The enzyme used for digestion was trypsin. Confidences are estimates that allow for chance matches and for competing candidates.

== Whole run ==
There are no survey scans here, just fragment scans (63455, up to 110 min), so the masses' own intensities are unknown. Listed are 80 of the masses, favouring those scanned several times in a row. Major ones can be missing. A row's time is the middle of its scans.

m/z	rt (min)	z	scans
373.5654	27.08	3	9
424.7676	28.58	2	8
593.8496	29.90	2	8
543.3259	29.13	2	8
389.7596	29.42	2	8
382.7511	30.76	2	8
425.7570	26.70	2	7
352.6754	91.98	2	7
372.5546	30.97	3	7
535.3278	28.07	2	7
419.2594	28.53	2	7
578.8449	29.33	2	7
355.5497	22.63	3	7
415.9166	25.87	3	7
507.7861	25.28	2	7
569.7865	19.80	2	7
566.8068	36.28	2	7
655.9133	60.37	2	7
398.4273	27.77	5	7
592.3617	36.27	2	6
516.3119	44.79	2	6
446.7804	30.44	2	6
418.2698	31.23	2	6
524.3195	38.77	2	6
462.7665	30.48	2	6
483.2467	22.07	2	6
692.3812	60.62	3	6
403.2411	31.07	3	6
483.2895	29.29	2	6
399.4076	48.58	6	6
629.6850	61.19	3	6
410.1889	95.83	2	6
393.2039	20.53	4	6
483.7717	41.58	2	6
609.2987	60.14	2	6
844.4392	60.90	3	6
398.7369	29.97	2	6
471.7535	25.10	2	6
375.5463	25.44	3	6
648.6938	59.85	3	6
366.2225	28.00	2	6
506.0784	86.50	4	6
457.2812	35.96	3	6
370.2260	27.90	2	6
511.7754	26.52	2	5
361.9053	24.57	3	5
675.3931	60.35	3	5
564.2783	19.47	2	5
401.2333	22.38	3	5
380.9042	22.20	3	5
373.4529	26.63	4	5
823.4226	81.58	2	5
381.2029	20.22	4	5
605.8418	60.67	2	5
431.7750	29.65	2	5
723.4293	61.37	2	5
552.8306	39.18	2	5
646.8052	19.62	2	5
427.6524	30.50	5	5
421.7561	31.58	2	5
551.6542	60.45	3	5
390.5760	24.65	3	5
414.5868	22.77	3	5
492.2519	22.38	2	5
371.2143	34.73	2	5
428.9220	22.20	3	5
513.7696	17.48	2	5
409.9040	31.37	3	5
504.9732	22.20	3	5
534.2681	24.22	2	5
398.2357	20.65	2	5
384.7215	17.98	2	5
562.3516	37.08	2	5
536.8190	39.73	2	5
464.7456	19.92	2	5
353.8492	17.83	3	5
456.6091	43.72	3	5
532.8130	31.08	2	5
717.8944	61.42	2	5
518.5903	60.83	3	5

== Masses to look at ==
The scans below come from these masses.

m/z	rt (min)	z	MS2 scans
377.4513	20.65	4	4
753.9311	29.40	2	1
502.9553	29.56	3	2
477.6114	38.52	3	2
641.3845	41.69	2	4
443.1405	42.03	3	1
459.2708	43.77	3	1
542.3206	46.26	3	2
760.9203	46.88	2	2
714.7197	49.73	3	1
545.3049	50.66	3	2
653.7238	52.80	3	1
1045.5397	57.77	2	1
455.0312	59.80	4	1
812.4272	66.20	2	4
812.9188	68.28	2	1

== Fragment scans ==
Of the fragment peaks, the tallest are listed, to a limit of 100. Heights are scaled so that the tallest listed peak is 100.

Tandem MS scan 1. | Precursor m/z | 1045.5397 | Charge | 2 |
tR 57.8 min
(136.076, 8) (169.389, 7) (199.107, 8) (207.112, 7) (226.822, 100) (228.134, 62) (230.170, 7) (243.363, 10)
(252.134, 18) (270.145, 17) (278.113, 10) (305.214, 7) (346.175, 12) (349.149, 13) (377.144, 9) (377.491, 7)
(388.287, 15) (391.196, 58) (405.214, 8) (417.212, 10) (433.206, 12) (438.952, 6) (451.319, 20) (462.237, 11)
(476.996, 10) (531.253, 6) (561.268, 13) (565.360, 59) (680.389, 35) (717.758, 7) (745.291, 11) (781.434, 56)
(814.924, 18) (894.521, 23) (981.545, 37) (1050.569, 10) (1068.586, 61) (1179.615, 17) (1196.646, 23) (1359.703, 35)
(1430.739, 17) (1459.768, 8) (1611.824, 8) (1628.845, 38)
Plausible peptides:
* LNYAPTAYQSSLTDNK(+304.21) | 99%
Identified fragments:
136.076,imm. Y
199.107,int. PT
228.134,b2+
252.134,int. APT-H2O
270.145,int. APT
278.113,int. NY
305.214,intact tag
349.149,int. NYA
391.196,b3+
433.206,int. YAPT
451.319,y1+
462.237,b4+
561.268,int. PTAYQ
565.360,y2+
680.389,y3+
781.434,y4+
814.924,y12++
894.521,y5+
981.545,y6+
1050.569,y7-H2O+
1068.586,y7+
1179.615,y8-NH3+
1196.646,y8+
1359.703,y9+
1430.739,y10+
1611.824,y12-NH3+
1628.845,y12+

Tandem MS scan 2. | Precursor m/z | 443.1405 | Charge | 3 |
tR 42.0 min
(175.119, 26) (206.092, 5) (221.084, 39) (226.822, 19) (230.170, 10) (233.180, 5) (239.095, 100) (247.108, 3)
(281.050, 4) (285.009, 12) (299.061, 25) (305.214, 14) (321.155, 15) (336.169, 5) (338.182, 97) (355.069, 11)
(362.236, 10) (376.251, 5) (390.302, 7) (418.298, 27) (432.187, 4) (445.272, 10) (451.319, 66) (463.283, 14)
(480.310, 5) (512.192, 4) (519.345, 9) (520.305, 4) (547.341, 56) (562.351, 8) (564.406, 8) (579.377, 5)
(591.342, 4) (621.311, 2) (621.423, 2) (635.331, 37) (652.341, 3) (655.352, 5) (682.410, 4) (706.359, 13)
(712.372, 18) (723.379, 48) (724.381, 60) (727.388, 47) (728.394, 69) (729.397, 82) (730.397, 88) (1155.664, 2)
Plausible peptides: none found

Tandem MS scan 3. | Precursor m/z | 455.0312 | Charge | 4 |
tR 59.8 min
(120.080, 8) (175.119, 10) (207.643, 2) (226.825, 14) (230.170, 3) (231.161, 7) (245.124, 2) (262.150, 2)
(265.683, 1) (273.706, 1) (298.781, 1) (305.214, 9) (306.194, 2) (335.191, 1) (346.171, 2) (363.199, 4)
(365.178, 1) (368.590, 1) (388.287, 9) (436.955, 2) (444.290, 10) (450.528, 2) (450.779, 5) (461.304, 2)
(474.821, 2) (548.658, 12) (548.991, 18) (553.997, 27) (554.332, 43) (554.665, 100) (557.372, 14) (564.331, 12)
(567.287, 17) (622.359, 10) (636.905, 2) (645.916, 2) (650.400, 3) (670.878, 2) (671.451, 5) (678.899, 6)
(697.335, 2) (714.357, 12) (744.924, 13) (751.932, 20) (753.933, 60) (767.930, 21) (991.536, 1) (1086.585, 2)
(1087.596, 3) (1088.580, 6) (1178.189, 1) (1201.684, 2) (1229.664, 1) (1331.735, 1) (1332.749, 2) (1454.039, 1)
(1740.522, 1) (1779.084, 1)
Plausible peptides:
* (+304.21)-RLPK(+304.21)FGFTSR | 99%
Identified fragments:
120.080,imm. F
175.119,y1+
231.161,b1++
245.124,y2-NH3+
262.150,y2+
305.214,intact tag
346.171,y3-NH3+
363.199,y3+
368.590,b4+++
450.528,precursor-H2O++++
450.779,precursor-NH3++++
557.372,b2-NH3+
567.287,y5+
622.359,y8++
645.916,b6-NH3++
671.451,b3+
678.899,y9++
697.335,y6-NH3+
714.357,y6+

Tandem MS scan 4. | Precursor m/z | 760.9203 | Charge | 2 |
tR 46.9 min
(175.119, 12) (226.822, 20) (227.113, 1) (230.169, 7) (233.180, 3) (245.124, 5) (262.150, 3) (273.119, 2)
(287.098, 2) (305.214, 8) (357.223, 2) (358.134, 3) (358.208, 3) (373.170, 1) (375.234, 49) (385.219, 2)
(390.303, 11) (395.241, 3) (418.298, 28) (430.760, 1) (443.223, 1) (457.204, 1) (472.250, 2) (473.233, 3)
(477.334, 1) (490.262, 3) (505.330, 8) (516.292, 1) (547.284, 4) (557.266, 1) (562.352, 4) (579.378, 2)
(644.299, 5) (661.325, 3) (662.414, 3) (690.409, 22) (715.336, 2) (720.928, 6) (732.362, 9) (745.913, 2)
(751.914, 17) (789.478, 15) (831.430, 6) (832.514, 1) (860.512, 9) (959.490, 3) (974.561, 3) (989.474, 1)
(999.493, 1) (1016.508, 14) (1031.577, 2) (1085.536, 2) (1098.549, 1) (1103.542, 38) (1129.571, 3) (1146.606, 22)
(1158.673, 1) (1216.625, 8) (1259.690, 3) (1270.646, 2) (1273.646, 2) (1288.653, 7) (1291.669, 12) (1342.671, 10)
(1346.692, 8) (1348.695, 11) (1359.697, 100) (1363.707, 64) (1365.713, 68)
Plausible peptides:
* (+304.21)-LSGQVANGDISR | 99%
Identified fragments:
175.119,y1+
245.124,y2-NH3+
262.150,y2+
273.119,int. SGQ
287.098,int. NGD
305.214,intact tag
357.223,y3-H2O+
358.134,int. ANGD
358.208,y3-NH3+
373.170,int. GDIS
375.234,y3+
390.303,a1+
418.298,b1+
472.250,y4-H2O+
473.233,y4-NH3+
477.334,a2+
490.262,y4+
505.330,b2+
547.284,y5+
562.352,b3+
644.299,y6-NH3+
661.325,y6+
662.414,a4+
690.409,b4+
715.336,y7-NH3+
732.362,y7+
751.914,precursor-H2O++
789.478,b5+
831.430,y8+
832.514,a6+
860.512,b6+
959.490,y9+
974.561,b7+
999.493,y10-NH3+
1016.508,y10+
1031.577,b8+
1085.536,y11-H2O+
1103.542,y11+
1129.571,b9-NH3+
1146.606,b9+
1259.690,b10+

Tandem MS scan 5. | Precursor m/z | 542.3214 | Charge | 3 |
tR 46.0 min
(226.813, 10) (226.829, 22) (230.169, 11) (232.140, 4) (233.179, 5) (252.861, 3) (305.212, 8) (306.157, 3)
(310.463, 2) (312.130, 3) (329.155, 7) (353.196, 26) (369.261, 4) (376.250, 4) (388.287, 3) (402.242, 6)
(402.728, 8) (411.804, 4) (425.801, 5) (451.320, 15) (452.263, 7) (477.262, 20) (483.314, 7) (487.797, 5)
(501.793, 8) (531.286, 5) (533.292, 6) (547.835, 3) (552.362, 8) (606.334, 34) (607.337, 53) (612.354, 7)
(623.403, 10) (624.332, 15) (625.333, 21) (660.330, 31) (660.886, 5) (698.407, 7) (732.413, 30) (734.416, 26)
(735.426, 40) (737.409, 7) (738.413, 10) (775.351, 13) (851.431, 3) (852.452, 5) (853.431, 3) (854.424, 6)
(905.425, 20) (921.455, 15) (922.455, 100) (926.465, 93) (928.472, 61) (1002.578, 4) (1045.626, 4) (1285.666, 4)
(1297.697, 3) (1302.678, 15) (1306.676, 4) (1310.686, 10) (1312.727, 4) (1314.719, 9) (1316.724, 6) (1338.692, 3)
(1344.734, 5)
Plausible peptides:
* (+304.21)-K(+304.21)LN(+0.98)EELNR | 65%
Identified fragments:
305.212,intact tag
369.261,b1++
402.242,y3+
425.801,b2++
483.314,b3++
531.286,y4+
547.835,b4++
612.354,b5++
660.330,y5+
775.351,y6+

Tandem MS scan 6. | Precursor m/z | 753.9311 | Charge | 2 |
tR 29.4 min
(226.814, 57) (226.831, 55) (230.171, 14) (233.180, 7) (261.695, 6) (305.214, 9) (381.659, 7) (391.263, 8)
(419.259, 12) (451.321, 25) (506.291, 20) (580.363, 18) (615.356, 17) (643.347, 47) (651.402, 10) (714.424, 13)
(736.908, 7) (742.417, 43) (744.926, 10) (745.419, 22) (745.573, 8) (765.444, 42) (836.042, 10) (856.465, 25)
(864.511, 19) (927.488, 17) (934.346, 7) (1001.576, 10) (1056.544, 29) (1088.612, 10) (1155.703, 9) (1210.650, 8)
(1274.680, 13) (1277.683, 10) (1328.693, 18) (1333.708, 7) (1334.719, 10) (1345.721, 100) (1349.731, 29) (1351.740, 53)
Plausible peptides:
* (+304.21)-NSHVNAEK(+304.21) | 99%
Identified fragments:
305.214,intact tag
391.263,a1+
419.259,b1+
451.321,y1+
506.291,b2+
580.363,y2+
615.356,a3+
643.347,b3+
651.402,y3+
714.424,a4+
742.417,b4+
744.926,precursor-H2O++
745.419,precursor-NH3++
765.444,y4+
856.465,b5+
864.511,y5+
927.488,b6+
1001.576,y6+
1056.544,b7+
1088.612,y7+

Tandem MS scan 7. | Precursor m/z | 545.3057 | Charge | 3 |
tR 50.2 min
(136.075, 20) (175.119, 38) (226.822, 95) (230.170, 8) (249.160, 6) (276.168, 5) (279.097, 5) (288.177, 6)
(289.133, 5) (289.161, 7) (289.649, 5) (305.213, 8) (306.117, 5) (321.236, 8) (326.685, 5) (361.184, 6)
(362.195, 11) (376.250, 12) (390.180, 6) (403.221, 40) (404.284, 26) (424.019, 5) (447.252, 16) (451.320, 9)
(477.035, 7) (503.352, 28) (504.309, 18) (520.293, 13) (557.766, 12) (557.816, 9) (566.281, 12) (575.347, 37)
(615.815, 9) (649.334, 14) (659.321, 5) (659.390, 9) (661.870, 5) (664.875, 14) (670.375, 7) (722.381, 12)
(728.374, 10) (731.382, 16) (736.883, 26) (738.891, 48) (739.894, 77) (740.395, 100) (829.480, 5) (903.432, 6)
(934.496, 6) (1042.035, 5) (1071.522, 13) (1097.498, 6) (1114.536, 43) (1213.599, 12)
Plausible peptides:
* (+304.21)-VVPNDREITMR | 99%
Identified fragments:
175.119,y1+
289.133,y2-NH3+
305.213,intact tag
390.180,y3-NH3+
403.221,y6++
404.284,b1+
503.352,b2+
520.293,y4+
557.766,y9-NH3++
557.816,b7++
566.281,y9++
615.815,y10++
649.334,y5+
664.875,b9++
829.480,b5+
903.432,y7-NH3+
1114.536,y9-NH3+
1213.599,y10-NH3+

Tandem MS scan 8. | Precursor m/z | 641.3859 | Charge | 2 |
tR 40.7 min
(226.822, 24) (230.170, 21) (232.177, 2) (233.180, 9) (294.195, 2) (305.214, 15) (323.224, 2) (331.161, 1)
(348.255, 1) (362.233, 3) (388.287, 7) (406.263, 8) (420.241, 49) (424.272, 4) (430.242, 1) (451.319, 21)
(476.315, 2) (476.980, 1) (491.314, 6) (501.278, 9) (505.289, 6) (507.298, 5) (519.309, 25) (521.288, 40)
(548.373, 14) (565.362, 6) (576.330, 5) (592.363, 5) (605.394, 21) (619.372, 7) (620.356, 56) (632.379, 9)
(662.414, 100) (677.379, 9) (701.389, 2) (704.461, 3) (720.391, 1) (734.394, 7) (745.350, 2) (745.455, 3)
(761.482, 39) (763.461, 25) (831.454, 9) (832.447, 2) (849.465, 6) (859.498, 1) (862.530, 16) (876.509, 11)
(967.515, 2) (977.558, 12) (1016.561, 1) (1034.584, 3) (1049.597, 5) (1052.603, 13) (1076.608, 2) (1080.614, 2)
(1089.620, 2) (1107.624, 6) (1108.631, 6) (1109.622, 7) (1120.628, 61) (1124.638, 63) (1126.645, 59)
Plausible peptides:
* (+304.21)-TN(+0.98)GVGPK(+304.21) | 99%
Identified fragments:
305.214,intact tag
406.263,b1+
430.242,y6-NH3++
451.319,y1+
521.288,b2+
548.373,y2+
605.394,y3+
632.379,precursor-H2O++
677.379,b4+
704.461,y4+
734.394,b5+
761.482,y5+
831.454,b6+
876.509,y6+

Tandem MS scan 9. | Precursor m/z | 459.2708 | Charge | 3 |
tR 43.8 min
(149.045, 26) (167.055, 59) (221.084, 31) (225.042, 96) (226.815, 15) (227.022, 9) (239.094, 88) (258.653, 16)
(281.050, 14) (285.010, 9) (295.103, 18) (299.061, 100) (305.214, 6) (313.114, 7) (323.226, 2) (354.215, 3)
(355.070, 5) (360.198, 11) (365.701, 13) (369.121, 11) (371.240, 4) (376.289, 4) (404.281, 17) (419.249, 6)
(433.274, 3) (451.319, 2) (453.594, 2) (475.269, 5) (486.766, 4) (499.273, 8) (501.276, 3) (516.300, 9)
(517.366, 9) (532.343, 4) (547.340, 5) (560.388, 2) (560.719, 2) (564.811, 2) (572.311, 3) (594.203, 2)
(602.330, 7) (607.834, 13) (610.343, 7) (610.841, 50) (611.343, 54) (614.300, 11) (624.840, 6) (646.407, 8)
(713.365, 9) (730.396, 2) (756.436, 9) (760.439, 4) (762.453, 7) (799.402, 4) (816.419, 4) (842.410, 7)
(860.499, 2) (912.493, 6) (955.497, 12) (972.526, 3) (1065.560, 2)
Plausible peptides:
* (+304.21)-VLEVDRQGR | 99%
Identified fragments:
258.653,y4++
305.214,intact tag
360.198,y3+
365.701,y6++
376.289,a1+
404.281,b1+
453.594,precursor-NH3+++
486.766,y8++
499.273,y4-NH3+
516.300,y4+
517.366,b2+
614.300,y5-NH3+
646.407,b3+
713.365,y6-NH3+
730.396,y6+
842.410,y7-NH3+
860.499,b5+
955.497,y8-NH3+
972.526,y8+

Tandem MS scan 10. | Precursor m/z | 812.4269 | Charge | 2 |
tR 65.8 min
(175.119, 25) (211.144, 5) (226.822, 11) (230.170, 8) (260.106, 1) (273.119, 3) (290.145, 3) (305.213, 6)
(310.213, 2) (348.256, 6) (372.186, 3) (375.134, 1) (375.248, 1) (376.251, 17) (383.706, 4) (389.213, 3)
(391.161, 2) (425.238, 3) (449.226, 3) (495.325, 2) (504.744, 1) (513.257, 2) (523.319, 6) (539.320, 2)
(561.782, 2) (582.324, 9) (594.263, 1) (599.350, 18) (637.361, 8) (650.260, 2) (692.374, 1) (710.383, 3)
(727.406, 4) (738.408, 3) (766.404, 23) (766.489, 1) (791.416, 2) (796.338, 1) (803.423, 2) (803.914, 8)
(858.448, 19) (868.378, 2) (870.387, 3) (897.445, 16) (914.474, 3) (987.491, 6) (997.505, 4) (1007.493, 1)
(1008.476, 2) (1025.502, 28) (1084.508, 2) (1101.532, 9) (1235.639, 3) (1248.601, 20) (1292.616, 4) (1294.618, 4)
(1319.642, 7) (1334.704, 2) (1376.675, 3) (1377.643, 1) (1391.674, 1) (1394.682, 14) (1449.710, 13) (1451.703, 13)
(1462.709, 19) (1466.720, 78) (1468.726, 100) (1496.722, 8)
Plausible peptides:
* (+304.21)-AFNEMQPIVDR | 99%
Identified fragments:
175.119,y1+
211.144,int. PI
260.106,int. MQ
273.119,y2-NH3+
290.145,y2+
305.213,intact tag
310.213,int. PIV
348.256,a1+
372.186,y3-NH3+
375.134,int. NEM
376.251,b1+
389.213,y3+
391.161,int. FNE
425.238,int. PIVD
495.325,a2+
523.319,b2+
582.324,y5-NH3+
599.350,y5+
637.361,b3+
710.383,y6-NH3+
727.406,y6+
738.408,a4+
766.404,b4+
803.423,precursor-H2O++
803.914,precursor-NH3++
858.448,y7+
897.445,b5+
987.491,y8+
997.505,a6+
1007.493,b6-H2O+
1008.476,b6-NH3+
1025.502,b6+
1084.508,y9-NH3+
1101.532,y9+
1235.639,b8+
1248.601,y10+
1334.704,b9+

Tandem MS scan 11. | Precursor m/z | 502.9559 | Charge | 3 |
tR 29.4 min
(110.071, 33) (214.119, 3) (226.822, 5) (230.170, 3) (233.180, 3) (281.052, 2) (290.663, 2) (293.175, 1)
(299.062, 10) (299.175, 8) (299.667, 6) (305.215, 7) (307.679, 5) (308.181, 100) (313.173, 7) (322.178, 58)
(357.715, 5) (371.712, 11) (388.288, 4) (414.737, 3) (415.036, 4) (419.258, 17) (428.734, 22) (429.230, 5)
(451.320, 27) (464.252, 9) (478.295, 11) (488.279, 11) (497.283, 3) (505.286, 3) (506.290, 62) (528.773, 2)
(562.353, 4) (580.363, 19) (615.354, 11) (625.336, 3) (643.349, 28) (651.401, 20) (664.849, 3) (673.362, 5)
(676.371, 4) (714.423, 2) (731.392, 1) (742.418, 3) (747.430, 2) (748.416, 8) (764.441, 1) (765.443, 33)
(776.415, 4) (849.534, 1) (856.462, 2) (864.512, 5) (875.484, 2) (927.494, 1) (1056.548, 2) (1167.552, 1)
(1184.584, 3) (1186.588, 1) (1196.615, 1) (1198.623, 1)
Same neutral mass as scan 6, at another charge and at about the same time. The peaks in common include scan 6's b5+, b6+, b7+, y1+, y2+, y3+, y4+ and y5+.
Plausible peptides:
* (+304.21)-NSHVNAEK(+304.21) | 99%
Identified fragments:
110.071,imm. H
214.119,int. VN
305.215,intact tag
313.173,b3-H2O++
322.178,b3++
371.712,b4++
419.258,b1+
428.734,b5++
451.320,y1+
464.252,b6++
478.295,a2+
488.279,b2-H2O+
497.283,precursor-NH3+++
506.290,b2+
528.773,b7++
562.353,y2-H2O+
580.363,y2+
615.354,a3+
625.336,b3-H2O+
643.349,b3+
651.401,y3+
714.423,a4+
742.418,b4+
747.430,y4-H2O+
748.416,y4-NH3+
765.443,y4+
856.462,b5+
864.512,y5+
927.494,b6+
1056.548,b7+

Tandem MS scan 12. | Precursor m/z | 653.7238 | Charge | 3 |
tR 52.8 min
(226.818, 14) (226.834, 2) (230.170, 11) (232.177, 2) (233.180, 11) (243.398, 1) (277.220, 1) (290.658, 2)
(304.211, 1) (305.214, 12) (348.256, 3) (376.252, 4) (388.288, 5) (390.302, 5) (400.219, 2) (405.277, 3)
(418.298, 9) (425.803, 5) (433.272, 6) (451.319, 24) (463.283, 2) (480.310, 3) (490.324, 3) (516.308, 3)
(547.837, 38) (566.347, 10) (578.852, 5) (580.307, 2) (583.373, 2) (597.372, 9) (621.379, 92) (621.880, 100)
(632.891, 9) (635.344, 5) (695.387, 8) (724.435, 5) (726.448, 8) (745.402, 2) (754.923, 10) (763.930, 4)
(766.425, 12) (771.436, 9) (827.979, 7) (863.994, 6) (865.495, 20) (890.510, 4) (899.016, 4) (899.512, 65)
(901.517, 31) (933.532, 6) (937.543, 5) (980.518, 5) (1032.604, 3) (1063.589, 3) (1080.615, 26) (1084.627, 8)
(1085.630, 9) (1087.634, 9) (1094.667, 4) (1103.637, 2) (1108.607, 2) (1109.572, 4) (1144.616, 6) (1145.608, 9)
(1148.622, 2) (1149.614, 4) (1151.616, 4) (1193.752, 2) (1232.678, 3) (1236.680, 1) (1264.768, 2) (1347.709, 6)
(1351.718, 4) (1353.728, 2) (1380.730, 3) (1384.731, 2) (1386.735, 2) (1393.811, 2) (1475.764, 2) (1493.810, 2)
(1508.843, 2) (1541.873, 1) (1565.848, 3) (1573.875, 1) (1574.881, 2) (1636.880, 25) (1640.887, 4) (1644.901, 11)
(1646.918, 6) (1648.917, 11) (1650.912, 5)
Plausible peptides:
* (+304.21)-IK(+304.21)EDVAEDK(+304.21) | 99%
Identified fragments:
305.214,intact tag
390.302,a1+
418.298,b1+
425.803,b2++
451.319,y1+
490.324,b3++
547.837,b4++
566.347,y2+
597.372,b5++
632.891,b6++
695.387,y3+
754.923,b8++
766.425,y4+
771.436,y8++
865.495,y5+
980.518,y6+
1094.667,b4+
1109.572,y7+
1264.768,b6+
1393.811,b7+
1508.843,b8+
1541.873,y8+

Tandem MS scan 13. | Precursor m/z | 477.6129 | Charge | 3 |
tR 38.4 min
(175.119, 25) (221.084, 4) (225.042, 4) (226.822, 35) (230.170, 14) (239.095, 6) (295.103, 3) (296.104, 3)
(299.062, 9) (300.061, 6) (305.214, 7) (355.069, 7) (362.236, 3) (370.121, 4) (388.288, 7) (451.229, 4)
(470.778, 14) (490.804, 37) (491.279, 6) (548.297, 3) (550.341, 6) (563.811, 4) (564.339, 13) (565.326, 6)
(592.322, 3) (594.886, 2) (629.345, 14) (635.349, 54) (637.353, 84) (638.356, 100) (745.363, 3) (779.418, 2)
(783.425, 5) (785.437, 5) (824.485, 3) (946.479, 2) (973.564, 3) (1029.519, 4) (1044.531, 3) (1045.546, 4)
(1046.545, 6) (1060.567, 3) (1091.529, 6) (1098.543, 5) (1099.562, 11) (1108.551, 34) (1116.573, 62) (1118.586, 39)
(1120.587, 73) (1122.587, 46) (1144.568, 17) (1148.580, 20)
Plausible peptides:
* (+304.21)-GEGK(+304.21)FER | 90%
Identified fragments:
175.119,y1+
305.214,intact tag
362.236,b1+
451.229,y3+
470.778,y5++
490.804,b4++
491.279,b2+
548.297,b3+
564.339,b5++

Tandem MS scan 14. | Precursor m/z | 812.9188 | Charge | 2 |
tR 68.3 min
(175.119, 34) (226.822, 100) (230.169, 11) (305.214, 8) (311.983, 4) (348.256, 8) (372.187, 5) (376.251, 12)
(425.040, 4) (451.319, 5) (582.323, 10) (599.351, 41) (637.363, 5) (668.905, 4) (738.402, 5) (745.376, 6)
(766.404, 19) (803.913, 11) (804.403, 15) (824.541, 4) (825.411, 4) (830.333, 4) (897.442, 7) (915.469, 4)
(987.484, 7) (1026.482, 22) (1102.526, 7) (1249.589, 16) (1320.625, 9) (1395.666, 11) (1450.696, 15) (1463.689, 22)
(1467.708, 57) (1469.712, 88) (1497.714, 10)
Relative to scan 10, the neutral mass is about 0.98 Da heavier. Recurring here: that scan's b1+, b3+, b4+, b5+, y1+ and y5+. Shifted by that mass: scan 10's b6+ to 1026.482, y9+ to 1102.526, y10+ to 1249.589.
Plausible peptides:
* (+304.21)-AFNEMQ(+0.98)PIVDR | 99%
Identified fragments:
175.119,y1+
305.214,intact tag
348.256,a1+
372.187,y3-NH3+
376.251,b1+
582.323,y5-NH3+
599.351,y5+
637.363,b3+
766.404,b4+
803.913,precursor-H2O++
804.403,precursor-NH3++
897.442,b5+
1026.482,b6+
1102.526,y9+
1249.589,y10+

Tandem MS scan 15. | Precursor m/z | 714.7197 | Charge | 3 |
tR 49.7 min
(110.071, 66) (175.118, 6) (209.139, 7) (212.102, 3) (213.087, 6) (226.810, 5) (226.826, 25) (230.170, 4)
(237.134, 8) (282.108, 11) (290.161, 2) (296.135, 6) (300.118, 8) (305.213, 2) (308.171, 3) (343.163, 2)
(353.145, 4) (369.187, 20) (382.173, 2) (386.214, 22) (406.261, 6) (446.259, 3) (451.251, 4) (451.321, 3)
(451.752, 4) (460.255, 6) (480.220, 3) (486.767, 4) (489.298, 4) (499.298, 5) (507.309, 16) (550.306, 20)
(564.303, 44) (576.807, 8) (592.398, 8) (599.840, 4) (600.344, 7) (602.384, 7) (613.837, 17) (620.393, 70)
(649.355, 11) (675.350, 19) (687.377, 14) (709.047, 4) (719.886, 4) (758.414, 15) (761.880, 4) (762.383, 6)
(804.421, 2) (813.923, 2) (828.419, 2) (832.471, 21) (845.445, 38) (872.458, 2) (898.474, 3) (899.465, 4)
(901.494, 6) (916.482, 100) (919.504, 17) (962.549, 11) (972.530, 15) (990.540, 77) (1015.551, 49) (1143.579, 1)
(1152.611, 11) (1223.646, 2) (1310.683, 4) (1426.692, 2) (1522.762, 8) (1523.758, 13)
Plausible peptides:
* (+304.21)-TTLPDSAHVASASTIPNR | 99%
Identified fragments:
110.071,imm. H
175.118,y1+
209.139,int. HV-CO
212.102,int. PN
213.087,int. PD
237.134,int. HV
282.108,int. PDS-H2O
296.135,int. SAH
300.118,int. PDS
305.213,intact tag
308.171,int. AHV
369.187,y3-NH3+
386.214,y3+
406.261,b1+
489.298,b2-H2O+
499.298,y4+
507.309,b2+
564.303,b8++
576.807,y11++
592.398,a3+
600.344,y5+
602.384,b3-H2O+
613.837,b9++
620.393,b3+
649.355,b10++
687.377,y6+
709.047,precursor-NH3+++
758.414,y7+
761.880,y15++
762.383,y15++ 13C
828.419,y8-NH3+
832.471,b5+
845.445,y8+
898.474,y9-H2O+
901.494,b6-H2O+
916.482,y9+
919.504,b6+
962.549,a7+
972.530,b7-H2O+
990.540,b7+
1015.551,y10+
1152.611,y11+
1223.646,y12+
1310.683,y13+
1522.762,y15+
1523.758,y15+ 13C

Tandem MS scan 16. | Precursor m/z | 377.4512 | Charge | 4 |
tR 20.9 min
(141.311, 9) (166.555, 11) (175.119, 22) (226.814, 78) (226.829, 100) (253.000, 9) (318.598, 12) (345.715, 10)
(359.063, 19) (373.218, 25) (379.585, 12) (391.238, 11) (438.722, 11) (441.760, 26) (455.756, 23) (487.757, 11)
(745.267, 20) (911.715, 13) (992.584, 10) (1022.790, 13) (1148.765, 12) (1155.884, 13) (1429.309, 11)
Plausible peptides: unidentified

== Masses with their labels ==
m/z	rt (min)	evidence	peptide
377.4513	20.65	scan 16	unassigned
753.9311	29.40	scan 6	(+304.21)-NSHVNAEK(+304.21)
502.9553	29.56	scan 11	(+304.21)-NSHVNAEK(+304.21)
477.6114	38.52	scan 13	(+304.21)-GEGK(+304.21)FER
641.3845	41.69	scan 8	(+304.21)-TN(+0.98)GVGPK(+304.21)
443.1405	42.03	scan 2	unassigned
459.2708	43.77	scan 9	(+304.21)-VLEVDRQGR
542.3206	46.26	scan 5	(+304.21)-K(+304.21)LN(+0.98)EELNR (uncertain)
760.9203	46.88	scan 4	(+304.21)-LSGQVANGDISR
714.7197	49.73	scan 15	(+304.21)-TTLPDSAHVASASTIPNR
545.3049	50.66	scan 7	(+304.21)-VVPNDREITMR
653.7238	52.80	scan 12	(+304.21)-IK(+304.21)EDVAEDK(+304.21)
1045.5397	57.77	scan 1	LNYAPTAYQSSLTDNK(+304.21)
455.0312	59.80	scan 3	(+304.21)-RLPK(+304.21)FGFTSR
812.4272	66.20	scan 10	(+304.21)-AFNEMQPIVDR
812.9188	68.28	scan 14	(+304.21)-AFNEMQ(+0.98)PIVDR